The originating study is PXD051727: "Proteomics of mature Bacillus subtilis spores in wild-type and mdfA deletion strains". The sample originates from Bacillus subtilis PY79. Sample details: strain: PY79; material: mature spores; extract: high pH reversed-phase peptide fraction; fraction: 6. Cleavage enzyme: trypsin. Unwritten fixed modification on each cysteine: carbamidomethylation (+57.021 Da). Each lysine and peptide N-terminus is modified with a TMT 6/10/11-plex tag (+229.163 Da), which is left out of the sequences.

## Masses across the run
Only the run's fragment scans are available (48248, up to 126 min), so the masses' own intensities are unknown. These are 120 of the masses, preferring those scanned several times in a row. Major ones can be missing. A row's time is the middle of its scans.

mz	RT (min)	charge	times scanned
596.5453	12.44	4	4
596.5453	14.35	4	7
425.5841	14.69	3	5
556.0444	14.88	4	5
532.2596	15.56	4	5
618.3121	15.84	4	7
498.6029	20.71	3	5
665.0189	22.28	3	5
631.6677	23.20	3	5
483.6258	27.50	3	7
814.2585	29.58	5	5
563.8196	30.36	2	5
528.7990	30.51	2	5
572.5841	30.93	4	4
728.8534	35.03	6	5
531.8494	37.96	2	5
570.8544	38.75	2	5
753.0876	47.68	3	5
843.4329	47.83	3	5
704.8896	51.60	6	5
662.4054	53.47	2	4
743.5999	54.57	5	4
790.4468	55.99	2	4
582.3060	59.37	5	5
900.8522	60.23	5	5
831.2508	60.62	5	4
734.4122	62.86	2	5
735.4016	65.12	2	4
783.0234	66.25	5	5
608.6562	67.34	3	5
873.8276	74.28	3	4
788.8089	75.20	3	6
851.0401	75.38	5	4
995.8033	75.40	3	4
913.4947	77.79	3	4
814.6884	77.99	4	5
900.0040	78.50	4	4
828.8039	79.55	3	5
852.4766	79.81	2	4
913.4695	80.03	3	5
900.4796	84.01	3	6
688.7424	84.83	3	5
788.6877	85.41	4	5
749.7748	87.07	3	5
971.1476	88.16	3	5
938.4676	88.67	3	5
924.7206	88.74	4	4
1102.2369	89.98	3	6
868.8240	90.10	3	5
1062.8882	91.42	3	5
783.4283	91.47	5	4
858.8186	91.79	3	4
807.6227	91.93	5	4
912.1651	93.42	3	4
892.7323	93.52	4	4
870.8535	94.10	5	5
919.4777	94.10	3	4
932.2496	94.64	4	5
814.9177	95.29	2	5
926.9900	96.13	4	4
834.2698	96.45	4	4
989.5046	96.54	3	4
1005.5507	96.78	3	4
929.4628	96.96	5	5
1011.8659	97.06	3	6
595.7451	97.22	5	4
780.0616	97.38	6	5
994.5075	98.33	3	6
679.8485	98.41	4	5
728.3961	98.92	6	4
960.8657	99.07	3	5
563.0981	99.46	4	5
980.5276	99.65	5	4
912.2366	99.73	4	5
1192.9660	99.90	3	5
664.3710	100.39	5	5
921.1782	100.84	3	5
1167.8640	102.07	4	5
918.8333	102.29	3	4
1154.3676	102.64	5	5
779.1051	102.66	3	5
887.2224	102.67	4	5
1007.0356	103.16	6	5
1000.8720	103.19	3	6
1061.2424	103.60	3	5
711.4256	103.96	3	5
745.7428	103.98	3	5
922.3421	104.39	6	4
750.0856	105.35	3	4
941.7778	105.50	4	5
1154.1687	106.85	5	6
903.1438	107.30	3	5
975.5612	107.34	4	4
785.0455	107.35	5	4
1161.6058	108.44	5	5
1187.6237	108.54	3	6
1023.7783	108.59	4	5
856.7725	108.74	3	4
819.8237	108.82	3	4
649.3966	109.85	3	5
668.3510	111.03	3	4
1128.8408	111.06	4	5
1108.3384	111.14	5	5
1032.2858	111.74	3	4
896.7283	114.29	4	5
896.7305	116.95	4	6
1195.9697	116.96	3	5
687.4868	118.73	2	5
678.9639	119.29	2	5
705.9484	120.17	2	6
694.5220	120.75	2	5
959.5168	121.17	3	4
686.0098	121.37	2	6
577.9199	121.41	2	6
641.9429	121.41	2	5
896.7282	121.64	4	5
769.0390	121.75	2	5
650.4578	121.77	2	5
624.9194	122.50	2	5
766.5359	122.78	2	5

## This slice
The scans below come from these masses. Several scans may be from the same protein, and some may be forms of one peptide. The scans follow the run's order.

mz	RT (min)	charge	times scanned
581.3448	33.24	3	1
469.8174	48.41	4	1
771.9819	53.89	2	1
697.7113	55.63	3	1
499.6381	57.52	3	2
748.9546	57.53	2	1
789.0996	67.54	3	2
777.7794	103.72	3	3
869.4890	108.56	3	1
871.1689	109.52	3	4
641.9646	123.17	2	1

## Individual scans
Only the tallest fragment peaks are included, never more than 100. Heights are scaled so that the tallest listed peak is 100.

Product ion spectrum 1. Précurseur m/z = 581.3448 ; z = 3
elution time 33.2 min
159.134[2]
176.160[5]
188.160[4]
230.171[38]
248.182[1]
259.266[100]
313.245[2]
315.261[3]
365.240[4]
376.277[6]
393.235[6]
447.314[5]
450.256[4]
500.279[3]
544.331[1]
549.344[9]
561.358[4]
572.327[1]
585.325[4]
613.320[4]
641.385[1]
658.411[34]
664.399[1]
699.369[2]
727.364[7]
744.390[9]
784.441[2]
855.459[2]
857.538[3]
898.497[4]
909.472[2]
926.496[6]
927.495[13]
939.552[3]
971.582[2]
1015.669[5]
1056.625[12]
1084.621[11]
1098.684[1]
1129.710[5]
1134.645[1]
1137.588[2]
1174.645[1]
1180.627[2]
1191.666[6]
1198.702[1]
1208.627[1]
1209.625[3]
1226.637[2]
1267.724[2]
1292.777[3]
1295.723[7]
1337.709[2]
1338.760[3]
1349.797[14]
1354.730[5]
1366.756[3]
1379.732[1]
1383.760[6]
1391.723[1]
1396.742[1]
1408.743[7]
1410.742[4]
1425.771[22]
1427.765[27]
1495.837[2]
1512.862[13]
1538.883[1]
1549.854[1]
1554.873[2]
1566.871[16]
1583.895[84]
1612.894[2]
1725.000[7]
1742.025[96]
Putative peptide: YGYNKPNAK
Certainty: 99%
From: Queuine tRNA-ribosyltransferase (tgt, O32053)
Labelled peaks: 230.171 = whole tag; 365.240 = a1; 376.277 = y1; 393.235 = b1; 447.314 = y2; 450.256 = b2; 544.331 = y3-17; 561.358 = y3; 585.325 = a3; 613.320 = b3; 641.385 = y4-17; 658.411 = y4; 699.369 = a4; 727.364 = b4; 1015.669 = y5; 1056.625 = a5; 1084.621 = b5; 1129.710 = y6; 1267.724 = a7; 1292.777 = y7; 1295.723 = b7; 1338.760 = a8; 1349.797 = y8; 1366.756 = b8; 1742.025 = precursor

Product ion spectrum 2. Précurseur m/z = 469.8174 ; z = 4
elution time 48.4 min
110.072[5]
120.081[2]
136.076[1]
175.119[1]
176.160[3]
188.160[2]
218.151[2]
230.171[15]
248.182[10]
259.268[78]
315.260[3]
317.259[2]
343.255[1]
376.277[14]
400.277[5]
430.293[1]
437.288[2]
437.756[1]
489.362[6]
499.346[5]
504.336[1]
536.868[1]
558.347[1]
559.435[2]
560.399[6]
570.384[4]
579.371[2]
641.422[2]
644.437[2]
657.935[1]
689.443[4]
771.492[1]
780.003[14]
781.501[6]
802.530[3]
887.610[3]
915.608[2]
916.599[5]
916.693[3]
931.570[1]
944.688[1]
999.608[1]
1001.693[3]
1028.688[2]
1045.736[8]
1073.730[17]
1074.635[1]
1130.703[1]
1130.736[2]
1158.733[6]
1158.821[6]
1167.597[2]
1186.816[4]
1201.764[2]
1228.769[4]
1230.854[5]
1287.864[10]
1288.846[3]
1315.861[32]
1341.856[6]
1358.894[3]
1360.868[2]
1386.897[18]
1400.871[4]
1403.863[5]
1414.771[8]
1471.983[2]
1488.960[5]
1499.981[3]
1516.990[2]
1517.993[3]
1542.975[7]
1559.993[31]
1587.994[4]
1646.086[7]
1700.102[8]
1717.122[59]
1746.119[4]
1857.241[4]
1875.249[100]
Putative peptide: KKELEALK at M+1
Certainty: 99%
From: Ribosomal RNA small subunit methyltransferase I (rsmI, P37544)
Labelled peaks: 230.171 = whole tag; 376.277 = y1; 489.362 = y2; 559.435 = a1; 560.399 = y3; 689.443 = y4; 802.530 = y5; 916.693 = a2; 931.570 = y6; 944.688 = b2; 1045.736 = a3; 1073.730 = b3; 1158.821 = a4; 1186.816 = b4; 1287.864 = a5; 1315.861 = b5; 1358.894 = a6; 1386.897 = b6; 1471.983 = a7; 1499.981 = b7; 1875.249 = precursor

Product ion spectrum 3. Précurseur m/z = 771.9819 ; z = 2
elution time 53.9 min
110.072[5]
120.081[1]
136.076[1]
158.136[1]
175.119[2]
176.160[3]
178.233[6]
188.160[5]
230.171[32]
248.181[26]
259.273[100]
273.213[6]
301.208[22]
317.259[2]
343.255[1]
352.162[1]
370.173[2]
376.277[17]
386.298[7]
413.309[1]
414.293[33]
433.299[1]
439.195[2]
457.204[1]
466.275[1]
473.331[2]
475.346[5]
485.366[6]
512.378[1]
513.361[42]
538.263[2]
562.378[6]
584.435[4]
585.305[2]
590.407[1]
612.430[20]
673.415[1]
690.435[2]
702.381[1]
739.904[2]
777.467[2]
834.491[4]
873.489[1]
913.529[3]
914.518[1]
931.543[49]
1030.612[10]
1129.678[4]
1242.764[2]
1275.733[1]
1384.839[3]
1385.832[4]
Putative peptide: AIVVPGSQSVK
Certainty: 99%
From: 3-isopropylmalate dehydratase large subunit (leuC, P80858)
Labelled peaks: 230.171 = whole tag; 273.213 = a1; 301.208 = b1; 370.173 = internal PGSQ; 376.277 = y1; 386.298 = a2; 414.293 = b2; 457.204 = internal PGSQS; 466.275 = y7^2; 475.346 = y2; 485.366 = a3; 513.361 = b3; 562.378 = y3; 584.435 = a4; 612.430 = b4; 673.415 = y4-17; 690.435 = y4; 777.467 = y5; 834.491 = y6; 913.529 = y7-18; 914.518 = y7-17; 931.543 = y7; 1030.612 = y8; 1129.678 = y9; 1242.764 = y10

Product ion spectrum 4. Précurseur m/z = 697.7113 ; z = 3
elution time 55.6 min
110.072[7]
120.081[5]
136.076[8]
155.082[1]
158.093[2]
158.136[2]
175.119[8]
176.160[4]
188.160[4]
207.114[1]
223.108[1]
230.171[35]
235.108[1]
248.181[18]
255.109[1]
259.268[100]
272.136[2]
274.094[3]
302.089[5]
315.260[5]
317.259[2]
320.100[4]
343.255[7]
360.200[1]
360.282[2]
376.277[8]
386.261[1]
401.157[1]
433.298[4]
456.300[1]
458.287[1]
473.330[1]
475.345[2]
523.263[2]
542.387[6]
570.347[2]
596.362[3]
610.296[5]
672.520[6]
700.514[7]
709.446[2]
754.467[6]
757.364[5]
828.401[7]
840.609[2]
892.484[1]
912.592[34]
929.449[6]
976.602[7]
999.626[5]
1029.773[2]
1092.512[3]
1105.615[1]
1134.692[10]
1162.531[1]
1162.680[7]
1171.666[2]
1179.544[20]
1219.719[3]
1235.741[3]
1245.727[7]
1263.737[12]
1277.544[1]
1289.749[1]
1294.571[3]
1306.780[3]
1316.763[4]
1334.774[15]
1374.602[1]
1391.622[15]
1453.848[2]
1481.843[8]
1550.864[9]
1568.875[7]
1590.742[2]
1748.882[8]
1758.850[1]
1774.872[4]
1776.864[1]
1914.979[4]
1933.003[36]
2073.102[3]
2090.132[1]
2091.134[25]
Putative peptide: IKPDSYTAFSYANR
Certainty: 99%
From: Uncharacterized protein YkuK (ykuK, O34776)
Labelled peaks: 120.081 = F immonium; 136.076 = Y immonium; 158.093 = y1-17; 175.119 = y1; 207.114 = internal FS-28; 230.171 = whole tag; 235.108 = internal FS; 272.136 = y2-17; 315.260 = a1; 343.255 = b1; 360.200 = y3; 523.263 = y4; 570.347 = internal KPD; 610.296 = y5; 672.520 = a2; 700.514 = b2; 757.364 = y6; 828.401 = y7; 912.592 = b4; 929.449 = y8; 999.626 = b5; 1092.512 = y9; 1134.692 = a6; 1162.680 = b6; 1179.544 = y10; 1235.741 = a7; 1245.727 = b7-18; 1263.737 = b7; 1277.544 = y11-17; 1294.571 = y11; 1306.780 = a8; 1316.763 = b8-18; 1334.774 = b8; 1374.602 = y12-17; 1391.622 = y12; 1453.848 = a9; 1481.843 = b9; 1550.864 = b10-18; 1568.875 = b10; 1748.882 = y13; 2091.134 = precursor

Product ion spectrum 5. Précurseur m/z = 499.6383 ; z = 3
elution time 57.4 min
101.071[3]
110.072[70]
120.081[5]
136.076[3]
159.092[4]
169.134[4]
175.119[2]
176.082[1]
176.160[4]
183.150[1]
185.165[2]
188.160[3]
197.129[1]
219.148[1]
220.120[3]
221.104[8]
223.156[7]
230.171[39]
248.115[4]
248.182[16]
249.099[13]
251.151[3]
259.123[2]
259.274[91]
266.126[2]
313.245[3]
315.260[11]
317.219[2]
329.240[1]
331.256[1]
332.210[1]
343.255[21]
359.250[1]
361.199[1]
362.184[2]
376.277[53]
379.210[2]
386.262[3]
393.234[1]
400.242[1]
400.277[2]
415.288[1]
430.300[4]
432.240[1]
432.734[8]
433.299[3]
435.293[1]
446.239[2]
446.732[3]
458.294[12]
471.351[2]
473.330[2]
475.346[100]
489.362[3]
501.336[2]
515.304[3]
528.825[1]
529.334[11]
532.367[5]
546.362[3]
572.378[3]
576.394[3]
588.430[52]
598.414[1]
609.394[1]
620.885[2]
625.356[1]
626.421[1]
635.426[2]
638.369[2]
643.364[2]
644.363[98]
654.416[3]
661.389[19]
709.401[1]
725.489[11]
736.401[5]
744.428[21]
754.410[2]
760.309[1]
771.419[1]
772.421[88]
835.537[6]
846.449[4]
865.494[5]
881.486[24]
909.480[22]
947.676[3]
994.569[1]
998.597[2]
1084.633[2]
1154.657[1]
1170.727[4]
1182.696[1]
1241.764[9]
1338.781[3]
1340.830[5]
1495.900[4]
Putative peptide: IWDQHIVK
Certainty: 99%
From: 3-isopropylmalate dehydratase large subunit (leuC, P80858)
Labelled peaks: 101.071 = Q immonium; 110.072 = H immonium; 159.092 = W immonium; 223.156 = internal HI-28; 230.171 = whole tag; 251.151 = internal HI; 266.126 = internal QH; 315.260 = a1; 343.255 = b1; 359.250 = y1-17; 376.277 = y1; 379.210 = internal QHI; 446.239 = b5-18^2; 446.732 = b5-17^2; 475.346 = y2; 501.336 = a2; 529.334 = b2; 588.430 = y3; 644.363 = b3; 725.489 = y4; 744.428 = a4; 754.410 = b4-18; 772.421 = b4; 881.486 = a5; 909.480 = b5; 1154.657 = y7

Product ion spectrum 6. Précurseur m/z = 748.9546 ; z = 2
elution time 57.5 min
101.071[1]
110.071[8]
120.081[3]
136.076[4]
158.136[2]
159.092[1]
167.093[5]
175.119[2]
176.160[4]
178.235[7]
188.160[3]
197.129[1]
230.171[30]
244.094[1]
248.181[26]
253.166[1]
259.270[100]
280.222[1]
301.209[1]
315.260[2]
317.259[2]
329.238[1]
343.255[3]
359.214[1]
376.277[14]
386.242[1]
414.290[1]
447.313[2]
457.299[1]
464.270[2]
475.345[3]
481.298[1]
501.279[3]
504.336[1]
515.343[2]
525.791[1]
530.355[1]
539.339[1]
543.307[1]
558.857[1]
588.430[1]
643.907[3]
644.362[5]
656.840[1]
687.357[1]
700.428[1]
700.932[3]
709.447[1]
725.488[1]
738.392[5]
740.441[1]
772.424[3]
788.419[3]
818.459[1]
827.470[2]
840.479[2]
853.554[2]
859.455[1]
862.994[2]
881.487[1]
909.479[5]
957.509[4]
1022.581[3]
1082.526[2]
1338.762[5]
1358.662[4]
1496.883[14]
The same neutral mass as scan 5, in a different charge state and at about the same time. Recurring here: scan 5's b1, b3, b4, b5, y1, y2, y3 and y4.
Putative peptide: IWDQHIVK
Certainty: 99%
From: 3-isopropylmalate dehydratase large subunit (leuC, P80858)
Labelled peaks: 101.071 = Q immonium; 110.071 = H immonium; 159.092 = W immonium; 230.171 = whole tag; 315.260 = a1; 343.255 = b1; 376.277 = y1; 475.345 = y2; 588.430 = y3; 644.362 = b3; 725.488 = y4; 740.441 = precursor-17^2; 772.424 = b4; 853.554 = y5; 881.487 = a5; 909.479 = b5

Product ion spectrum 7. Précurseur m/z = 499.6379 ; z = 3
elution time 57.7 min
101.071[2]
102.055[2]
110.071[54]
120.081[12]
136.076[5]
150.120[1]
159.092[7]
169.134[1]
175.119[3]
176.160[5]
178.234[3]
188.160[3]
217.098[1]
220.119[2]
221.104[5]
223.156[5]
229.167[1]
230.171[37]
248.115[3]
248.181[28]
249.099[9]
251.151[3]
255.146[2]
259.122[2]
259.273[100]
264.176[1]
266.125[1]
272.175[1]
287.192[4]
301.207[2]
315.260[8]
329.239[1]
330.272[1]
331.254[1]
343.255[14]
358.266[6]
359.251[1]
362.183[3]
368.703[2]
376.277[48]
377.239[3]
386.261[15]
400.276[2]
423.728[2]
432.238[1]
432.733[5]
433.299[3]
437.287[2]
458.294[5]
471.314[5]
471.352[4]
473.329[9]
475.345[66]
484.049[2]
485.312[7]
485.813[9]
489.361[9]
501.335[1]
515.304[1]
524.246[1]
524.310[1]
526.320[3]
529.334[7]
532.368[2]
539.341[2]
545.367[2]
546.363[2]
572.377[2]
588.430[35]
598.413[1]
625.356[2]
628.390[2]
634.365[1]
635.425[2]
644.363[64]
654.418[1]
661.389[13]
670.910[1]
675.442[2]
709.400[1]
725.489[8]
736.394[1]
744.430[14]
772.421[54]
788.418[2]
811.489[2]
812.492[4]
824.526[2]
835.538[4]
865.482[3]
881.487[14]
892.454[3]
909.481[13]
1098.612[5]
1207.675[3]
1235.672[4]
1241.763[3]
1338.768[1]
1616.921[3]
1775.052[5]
Same precursor as scan 5 and at about the same time. Shared peaks include scan 5's b2, b3, b4, b5, y1, y2, y3 and y4.
Putative peptide: IWDQHIVK
Certainty: 99%
From: 3-isopropylmalate dehydratase large subunit (leuC, P80858)
Labelled peaks: 101.071 = Q immonium; 110.071 = H immonium; 159.092 = W immonium; 223.156 = internal HI-28; 230.171 = whole tag; 251.151 = internal HI; 266.125 = internal QH; 315.260 = a1; 343.255 = b1; 358.266 = y1-18; 359.251 = y1-17; 376.277 = y1; 475.345 = y2; 501.335 = a2; 529.334 = b2; 588.430 = y3; 644.363 = b3; 725.489 = y4; 744.430 = a4; 772.421 = b4; 881.487 = a5; 892.454 = b5-17; 909.481 = b5

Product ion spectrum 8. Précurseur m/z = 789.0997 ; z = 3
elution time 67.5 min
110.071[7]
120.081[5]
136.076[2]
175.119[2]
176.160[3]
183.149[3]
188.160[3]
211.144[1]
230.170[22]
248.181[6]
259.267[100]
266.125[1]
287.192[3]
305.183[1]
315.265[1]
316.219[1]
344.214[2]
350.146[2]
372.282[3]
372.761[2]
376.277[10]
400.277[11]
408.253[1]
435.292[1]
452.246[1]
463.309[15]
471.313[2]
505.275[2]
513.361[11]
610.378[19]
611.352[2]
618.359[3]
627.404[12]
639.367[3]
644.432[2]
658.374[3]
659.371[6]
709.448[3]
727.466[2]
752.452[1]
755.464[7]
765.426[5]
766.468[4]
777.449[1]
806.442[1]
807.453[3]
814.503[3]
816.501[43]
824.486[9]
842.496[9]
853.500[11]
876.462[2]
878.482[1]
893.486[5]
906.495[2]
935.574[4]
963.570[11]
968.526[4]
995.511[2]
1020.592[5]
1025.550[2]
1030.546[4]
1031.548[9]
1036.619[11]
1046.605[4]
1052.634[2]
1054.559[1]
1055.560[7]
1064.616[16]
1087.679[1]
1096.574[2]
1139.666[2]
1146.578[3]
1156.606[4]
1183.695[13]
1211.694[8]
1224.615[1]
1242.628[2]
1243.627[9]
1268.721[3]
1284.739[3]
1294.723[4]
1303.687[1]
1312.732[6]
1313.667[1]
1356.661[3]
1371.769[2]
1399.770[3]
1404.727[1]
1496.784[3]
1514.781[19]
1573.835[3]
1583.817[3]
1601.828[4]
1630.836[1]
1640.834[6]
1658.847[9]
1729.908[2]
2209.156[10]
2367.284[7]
Putative peptide: GLLNQSPIAPDHQFLTTGAR
Certainty: 99%
From: Glutamate racemase 1 (racE, P94556)
Labelled peaks: 110.071 = H immonium; 120.081 = F immonium; 175.119 = y1; 230.170 = whole tag; 287.192 = b1; 350.146 = internal PDH; 372.282 = a2; 400.277 = b2; 505.275 = y5; 513.361 = b3; 610.378 = b4-17; 618.359 = y6; 627.404 = b4; 727.466 = a5; 755.464 = b5; 765.426 = y7; 814.503 = a6; 824.486 = b6-18; 842.496 = b6; 876.462 = y8-17; 893.486 = y8; 1030.546 = y9; 1031.548 = y19-17^2; 1052.634 = b8; 1224.615 = y11-18; 1242.628 = y11; 1313.667 = y12
Looks chimeric with: NKDFTFTSDSGVFSK (3+, m/z 789.76): 376.277 = y1; 463.309 = y2; 709.448 = y4; 766.468 = y5; 816.501 = b3; 853.500 = y6; 963.570 = b4; 968.526 = y7; 1055.560 = y8; 1064.616 = b5; 1156.606 = y9; 1211.694 = b6; 1312.732 = b7; 1399.770 = b8; 1404.727 = y11; 1601.828 = b10; 1658.847 = b11

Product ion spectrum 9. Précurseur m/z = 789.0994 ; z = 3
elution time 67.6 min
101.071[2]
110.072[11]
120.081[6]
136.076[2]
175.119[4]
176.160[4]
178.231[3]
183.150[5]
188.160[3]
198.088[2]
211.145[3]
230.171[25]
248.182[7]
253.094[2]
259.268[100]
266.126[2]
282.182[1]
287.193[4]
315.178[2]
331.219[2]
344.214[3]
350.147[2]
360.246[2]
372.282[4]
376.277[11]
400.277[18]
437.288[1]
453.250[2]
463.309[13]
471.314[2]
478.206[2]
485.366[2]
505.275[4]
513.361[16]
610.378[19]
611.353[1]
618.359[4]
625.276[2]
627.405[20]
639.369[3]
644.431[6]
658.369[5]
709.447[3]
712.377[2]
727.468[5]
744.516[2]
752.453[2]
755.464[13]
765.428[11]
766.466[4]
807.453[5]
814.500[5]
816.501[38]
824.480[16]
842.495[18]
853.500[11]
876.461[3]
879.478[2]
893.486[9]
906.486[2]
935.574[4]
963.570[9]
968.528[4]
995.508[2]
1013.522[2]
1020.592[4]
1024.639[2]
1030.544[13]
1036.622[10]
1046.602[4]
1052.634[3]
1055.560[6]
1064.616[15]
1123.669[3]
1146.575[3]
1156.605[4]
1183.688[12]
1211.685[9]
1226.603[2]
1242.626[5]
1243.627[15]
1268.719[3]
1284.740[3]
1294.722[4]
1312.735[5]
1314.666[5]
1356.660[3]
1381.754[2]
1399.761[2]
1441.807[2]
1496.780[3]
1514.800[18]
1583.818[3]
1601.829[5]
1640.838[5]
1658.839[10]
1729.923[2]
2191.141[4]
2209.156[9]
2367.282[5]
The same precursor as scan 8 and at about the same time. Shared peaks include that scan's b8, y1, y5, y6, y7, y8, y9 and y11.
Putative peptide: GLLNQSPIAPDHQFLTTGAR
Certainty: 99%
From: Glutamate racemase 1 (racE, P94556)
Labelled peaks: 101.071 = Q immonium; 110.072 = H immonium; 120.081 = F immonium; 175.119 = y1; 230.171 = whole tag; 282.182 = internal PIA; 287.193 = b1; 350.147 = internal PDH; 372.282 = a2; 400.277 = b2; 478.206 = internal PDHQ; 485.366 = a3; 505.275 = y5; 513.361 = b3; 610.378 = b4-17; 618.359 = y6; 625.276 = internal PDHQF; 627.405 = b4; 727.468 = a5; 755.464 = b5; 765.428 = y7; 814.500 = a6; 824.480 = b6-18; 842.495 = b6; 876.461 = y8-17; 893.486 = y8; 1013.522 = y9-17; 1024.639 = a8; 1030.544 = y9; 1052.634 = b8; 1123.669 = b9; 1242.626 = y11; 1729.923 = b14-18
Looks chimeric with: NKDFTFTSDSGVFSK (3+, m/z 789.76): 376.277 = y1; 463.309 = y2; 709.447 = y4; 766.466 = y5; 816.501 = b3; 853.500 = y6; 963.570 = b4; 968.528 = y7; 1055.560 = y8; 1064.616 = b5; 1156.605 = y9; 1211.685 = b6; 1312.735 = b7; 1399.761 = b8; 1514.800 = b9; 1601.829 = b10; 1658.839 = b11

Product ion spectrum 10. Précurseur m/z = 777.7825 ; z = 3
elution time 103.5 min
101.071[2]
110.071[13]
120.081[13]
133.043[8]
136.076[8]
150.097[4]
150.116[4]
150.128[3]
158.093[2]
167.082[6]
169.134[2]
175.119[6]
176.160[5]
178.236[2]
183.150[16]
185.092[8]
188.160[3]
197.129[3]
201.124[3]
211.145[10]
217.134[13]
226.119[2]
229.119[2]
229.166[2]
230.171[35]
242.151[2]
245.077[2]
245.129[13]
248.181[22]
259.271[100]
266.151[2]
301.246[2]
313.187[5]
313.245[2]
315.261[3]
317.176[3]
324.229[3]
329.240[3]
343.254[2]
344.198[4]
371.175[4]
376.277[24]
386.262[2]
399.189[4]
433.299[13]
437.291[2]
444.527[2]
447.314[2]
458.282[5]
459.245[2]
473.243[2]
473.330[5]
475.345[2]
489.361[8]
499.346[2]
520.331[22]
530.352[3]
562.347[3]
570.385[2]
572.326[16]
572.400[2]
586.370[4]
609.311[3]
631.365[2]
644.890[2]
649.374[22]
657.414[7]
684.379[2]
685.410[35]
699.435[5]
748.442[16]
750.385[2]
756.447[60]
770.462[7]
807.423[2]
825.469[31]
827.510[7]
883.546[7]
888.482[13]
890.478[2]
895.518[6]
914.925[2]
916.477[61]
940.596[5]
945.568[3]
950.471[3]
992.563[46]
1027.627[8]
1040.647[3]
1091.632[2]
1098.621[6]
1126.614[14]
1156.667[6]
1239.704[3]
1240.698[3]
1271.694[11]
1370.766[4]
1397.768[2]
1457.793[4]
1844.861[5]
Putative peptide: VENLACPLLVPFVESGK at M+1
Certainty: 99%
From: Glutamate racemase 1 (racE, P94556)
Labelled peaks: 120.081 = F immonium; 133.043 = C(cam) immonium; 169.134 = internal VP-28; 183.150 = internal PL-28; 197.129 = internal VP; 201.124 = internal VE-28; 211.145 = internal PL; 217.134 = internal PF-28; 229.119 = internal VE; 230.171 = whole tag; 245.129 = internal PF; 301.246 = a1; 324.229 = internal PLL; 329.240 = b1; 344.198 = internal VPF; 371.175 = internal CPL; 376.277 = y1; 433.299 = y2; 458.282 = b2; 473.243 = internal PFVE; 520.331 = y3; 572.326 = b3; 631.365 = y4-18; 649.374 = y4; 657.414 = a4; 685.410 = b4; 748.442 = y5; 756.447 = b5; 888.482 = a6; 895.518 = y6; 916.477 = b6; 992.563 = y7; 1091.632 = y8; 1098.621 = a8; 1126.614 = b8; 1239.704 = b9; 1240.698 = b9+i

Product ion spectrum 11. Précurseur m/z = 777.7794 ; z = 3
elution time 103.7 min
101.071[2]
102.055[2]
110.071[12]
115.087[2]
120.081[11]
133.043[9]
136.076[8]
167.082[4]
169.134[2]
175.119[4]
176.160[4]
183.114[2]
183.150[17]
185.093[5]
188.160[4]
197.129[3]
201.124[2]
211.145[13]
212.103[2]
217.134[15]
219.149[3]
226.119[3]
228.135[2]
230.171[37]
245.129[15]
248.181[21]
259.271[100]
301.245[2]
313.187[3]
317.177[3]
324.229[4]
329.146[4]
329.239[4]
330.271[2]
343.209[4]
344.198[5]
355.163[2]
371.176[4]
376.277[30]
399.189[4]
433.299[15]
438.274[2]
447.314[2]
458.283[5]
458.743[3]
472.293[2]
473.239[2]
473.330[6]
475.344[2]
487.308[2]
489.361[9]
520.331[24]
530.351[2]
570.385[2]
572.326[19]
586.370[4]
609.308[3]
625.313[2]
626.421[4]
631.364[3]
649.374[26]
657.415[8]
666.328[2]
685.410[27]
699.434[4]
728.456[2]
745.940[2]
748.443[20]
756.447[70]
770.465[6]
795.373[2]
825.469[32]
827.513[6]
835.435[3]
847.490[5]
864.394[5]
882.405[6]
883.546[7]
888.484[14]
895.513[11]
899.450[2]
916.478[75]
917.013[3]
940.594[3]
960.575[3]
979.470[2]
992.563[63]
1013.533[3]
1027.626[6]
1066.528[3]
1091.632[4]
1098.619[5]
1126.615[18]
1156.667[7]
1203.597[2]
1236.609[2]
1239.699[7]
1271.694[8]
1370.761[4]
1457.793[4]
Putative peptide: VENLACPLLVPFVESGK at M+1
Certainty: 99%
From: Glutamate racemase 1 (racE, P94556)
Labelled peaks: 102.055 = E immonium; 120.081 = F immonium; 133.043 = C(cam) immonium; 169.134 = internal VP-28; 183.150 = internal PL-28; 197.129 = internal VP; 211.145 = internal PL; 217.134 = internal PF-28; 228.135 = internal NL; 230.171 = whole tag; 245.129 = internal PF; 301.245 = a1; 324.229 = internal PLL; 329.239 = b1; 344.198 = internal VPF; 371.176 = internal CPL; 376.277 = y1; 433.299 = y2; 458.283 = b2; 473.239 = internal PFVE; 520.331 = y3; 572.326 = b3; 631.364 = y4-18; 649.374 = y4; 657.415 = a4; 685.410 = b4; 728.456 = a5; 748.443 = y5; 756.447 = b5; 888.484 = a6; 895.513 = y6; 899.450 = b6-17; 916.478 = b6; 992.563 = y7; 1013.533 = b7; 1091.632 = y8; 1098.619 = a8; 1126.615 = b8; 1239.699 = b9

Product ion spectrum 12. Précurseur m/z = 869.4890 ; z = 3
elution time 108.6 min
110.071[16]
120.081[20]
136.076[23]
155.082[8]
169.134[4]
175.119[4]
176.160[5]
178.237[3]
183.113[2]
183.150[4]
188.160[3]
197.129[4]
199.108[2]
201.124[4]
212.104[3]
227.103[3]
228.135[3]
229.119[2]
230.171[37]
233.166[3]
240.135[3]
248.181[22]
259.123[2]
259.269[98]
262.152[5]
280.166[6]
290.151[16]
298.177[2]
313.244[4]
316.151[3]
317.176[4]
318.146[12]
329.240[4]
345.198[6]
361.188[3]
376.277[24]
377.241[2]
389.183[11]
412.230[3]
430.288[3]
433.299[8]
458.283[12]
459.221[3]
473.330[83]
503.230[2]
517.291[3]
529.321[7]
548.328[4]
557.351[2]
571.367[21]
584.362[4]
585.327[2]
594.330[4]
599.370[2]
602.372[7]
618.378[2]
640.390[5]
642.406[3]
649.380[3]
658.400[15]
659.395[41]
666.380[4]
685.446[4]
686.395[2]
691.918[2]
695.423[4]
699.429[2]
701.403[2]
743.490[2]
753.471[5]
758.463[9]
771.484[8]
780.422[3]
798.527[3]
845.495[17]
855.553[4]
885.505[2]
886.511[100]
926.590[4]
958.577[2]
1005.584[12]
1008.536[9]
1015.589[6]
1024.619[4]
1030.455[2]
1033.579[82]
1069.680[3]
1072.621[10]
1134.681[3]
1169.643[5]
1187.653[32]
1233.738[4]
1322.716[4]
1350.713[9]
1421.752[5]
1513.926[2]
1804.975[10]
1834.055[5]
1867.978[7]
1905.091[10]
Putative peptide: DLISLDFPGYAIGGLSVGEPK
Certainty: 99%
From: Queuine tRNA-ribosyltransferase (tgt, O32053)
Labelled peaks: 120.081 = F immonium; 136.076 = Y immonium; 155.082 = internal PG; 183.113 = internal IS-18; 199.108 = internal EP-28; 201.124 = internal IS; 227.103 = internal EP; 228.135 = internal IGG; 229.119 = internal LD; 230.171 = whole tag; 316.151 = internal SLD; 318.146 = internal PGY; 345.198 = b1; 376.277 = y1; 389.183 = internal PGYA; 430.288 = a2; 458.283 = b2; 473.330 = y2; 571.367 = b3; 584.362 = y3-18; 602.372 = y3; 640.390 = b4-18; 658.400 = b4; 659.395 = y4; 701.403 = y12-18^2; 743.490 = a5; 753.471 = b5-18; 758.463 = y5; 771.484 = b5; 845.495 = y6; 886.511 = b6; 958.577 = y7; 1005.584 = a7; 1033.579 = b7; 1072.621 = y9; 1169.643 = b9-18; 1187.653 = b9; 1322.716 = a10; 1350.713 = b10; 1421.752 = b11

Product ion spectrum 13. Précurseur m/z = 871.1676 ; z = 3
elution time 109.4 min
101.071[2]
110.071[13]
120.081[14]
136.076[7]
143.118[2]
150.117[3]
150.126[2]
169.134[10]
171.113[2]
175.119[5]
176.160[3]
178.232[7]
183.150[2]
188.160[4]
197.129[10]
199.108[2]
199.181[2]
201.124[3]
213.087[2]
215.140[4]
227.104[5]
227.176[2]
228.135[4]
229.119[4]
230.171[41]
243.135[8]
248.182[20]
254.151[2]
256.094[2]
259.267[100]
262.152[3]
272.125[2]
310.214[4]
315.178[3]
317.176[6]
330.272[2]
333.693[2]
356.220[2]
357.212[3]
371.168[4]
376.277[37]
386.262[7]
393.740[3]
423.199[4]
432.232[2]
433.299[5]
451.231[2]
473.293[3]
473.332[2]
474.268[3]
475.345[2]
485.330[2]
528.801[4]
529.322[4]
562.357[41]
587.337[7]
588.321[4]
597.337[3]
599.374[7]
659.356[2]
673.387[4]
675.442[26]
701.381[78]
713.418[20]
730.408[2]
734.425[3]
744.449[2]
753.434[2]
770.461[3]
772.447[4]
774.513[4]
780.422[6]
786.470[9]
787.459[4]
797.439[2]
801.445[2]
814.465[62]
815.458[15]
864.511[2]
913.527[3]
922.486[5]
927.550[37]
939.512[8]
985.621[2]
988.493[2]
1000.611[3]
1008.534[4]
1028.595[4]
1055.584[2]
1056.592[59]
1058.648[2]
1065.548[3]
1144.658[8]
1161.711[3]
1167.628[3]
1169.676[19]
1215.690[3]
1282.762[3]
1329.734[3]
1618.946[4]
Putative peptide: GVSNNIIELINASGEPVIWK
Certainty: 99%
From: Uncharacterized protein YwrJ (ywrJ, O05223)
Labelled peaks: 169.134 = internal PV-28; 197.129 = internal PV; 199.108 = internal EP-28; 199.181 = internal II-28; 215.140 = internal IE-28; 227.104 = internal EP; 227.176 = internal II; 228.135 = internal NI; 230.171 = whole tag; 243.135 = internal IE; 310.214 = internal PVI; 356.220 = internal IIE; 376.277 = y1; 386.262 = b2; 473.293 = b3; 529.322 = y7^2; 562.357 = y2; 587.337 = b4; 673.387 = a5; 675.442 = y3; 701.381 = b5; 774.513 = y4; 786.470 = a6; 797.439 = b6-17; 814.465 = b6; 927.550 = b7; 1000.611 = y6; 1028.595 = a8; 1056.592 = b8; 1144.658 = y8; 1169.676 = b9; 1215.690 = y9; 1282.762 = b10; 1329.734 = y10

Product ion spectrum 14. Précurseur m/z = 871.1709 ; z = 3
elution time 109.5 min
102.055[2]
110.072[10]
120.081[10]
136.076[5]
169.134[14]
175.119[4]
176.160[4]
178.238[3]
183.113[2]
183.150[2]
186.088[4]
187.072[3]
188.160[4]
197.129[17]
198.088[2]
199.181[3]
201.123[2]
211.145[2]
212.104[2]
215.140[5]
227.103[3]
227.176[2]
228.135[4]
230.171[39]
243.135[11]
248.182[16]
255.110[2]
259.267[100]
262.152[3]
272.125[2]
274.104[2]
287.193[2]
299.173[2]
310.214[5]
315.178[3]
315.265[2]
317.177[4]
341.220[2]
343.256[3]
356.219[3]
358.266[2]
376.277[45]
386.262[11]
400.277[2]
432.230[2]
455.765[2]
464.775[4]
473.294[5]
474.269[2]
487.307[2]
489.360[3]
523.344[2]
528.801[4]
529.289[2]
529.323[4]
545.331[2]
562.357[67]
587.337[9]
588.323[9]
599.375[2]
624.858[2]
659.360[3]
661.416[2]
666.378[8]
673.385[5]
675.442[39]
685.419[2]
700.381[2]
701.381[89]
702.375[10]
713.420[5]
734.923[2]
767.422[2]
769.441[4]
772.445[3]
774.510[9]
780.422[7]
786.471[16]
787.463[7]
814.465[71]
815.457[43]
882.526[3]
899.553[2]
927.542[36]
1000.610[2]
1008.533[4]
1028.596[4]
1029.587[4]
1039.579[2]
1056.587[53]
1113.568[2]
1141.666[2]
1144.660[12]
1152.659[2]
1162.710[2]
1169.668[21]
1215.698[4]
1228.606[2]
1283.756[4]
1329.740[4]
Same precursor as scan 13 and at about the same time. Shared peaks include scan 13's y2, y3, y4, y6, y7^2, y8, y9 and y10.
Putative peptide: GVSNNIIELINASGEPVIWK
Certainty: 99%
From: Uncharacterized protein YwrJ (ywrJ, O05223)
Labelled peaks: 102.055 = E immonium; 169.134 = internal PV-28; 186.088 = internal NA; 187.072 = internal GE; 197.129 = internal PV; 199.181 = internal II-28; 215.140 = internal IE-28; 227.103 = internal EP; 227.176 = internal II; 228.135 = internal NI; 230.171 = whole tag; 243.135 = internal IE; 274.104 = internal SGE; 287.193 = b1; 299.173 = internal INA; 310.214 = internal PVI; 341.220 = internal NII; 356.219 = internal IIE; 358.266 = a2; 376.277 = y1; 386.262 = b2; 473.294 = b3; 529.323 = y7^2; 545.331 = y2-17; 562.357 = y2; 587.337 = b4; 673.385 = a5; 675.442 = y3; 701.381 = b5; 774.510 = y4; 786.471 = a6; 814.465 = b6; 899.553 = a7; 927.542 = b7; 1000.610 = y6; 1028.596 = a8; 1056.587 = b8; 1144.660 = y8; 1152.659 = b9-17; 1169.668 = b9; 1215.698 = y9; 1329.740 = y10

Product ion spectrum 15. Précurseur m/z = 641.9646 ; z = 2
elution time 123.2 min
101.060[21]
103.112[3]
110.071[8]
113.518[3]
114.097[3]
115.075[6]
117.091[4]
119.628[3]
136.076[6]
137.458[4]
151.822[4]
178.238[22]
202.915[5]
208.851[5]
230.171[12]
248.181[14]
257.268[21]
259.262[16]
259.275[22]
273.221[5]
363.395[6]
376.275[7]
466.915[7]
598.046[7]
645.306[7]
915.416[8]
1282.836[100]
Putative peptide: unidentified

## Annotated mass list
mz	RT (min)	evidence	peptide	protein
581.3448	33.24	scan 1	YGYNKPNAK	tgt
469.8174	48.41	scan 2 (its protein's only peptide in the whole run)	KKELEALK at M+1	rsmI (rests on one peptide)
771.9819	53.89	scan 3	AIVVPGSQSVK	leuC
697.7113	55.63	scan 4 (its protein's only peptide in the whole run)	IKPDSYTAFSYANR	ykuK (rests on one peptide)
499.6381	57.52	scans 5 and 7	IWDQHIVK	leuC
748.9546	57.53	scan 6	IWDQHIVK	leuC
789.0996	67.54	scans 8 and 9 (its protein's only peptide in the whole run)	GLLNQSPIAPDHQFLTTGAR	racE (rests on one peptide)
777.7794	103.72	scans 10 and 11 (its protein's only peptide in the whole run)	VENLACPLLVPFVESGK at M+1	racE (rests on one peptide)
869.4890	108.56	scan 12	DLISLDFPGYAIGGLSVGEPK	tgt
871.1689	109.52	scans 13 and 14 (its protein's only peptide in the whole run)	GVSNNIIELINASGEPVIWK	ywrJ (rests on one peptide)
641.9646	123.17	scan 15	unknown	-

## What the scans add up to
- Scans 1 and 12: 2 peptides of Queuine tRNA-ribosyltransferase (tgt, O32053). These scans cover residues 207-227 and 371-379 of its 381 residues.
- Scans 3, 5, 6 and 7: 2 peptides of 3-isopropylmalate dehydratase large subunit (leuC, P80858). These scans cover residues 10-17 and 373-383 of its 472 residues.
- Scans 8, 9, 10 and 11: 2 peptides of Glutamate racemase 1 (racE, P94556). These scans cover residues 140-156 and 224-243 of its 272 residues.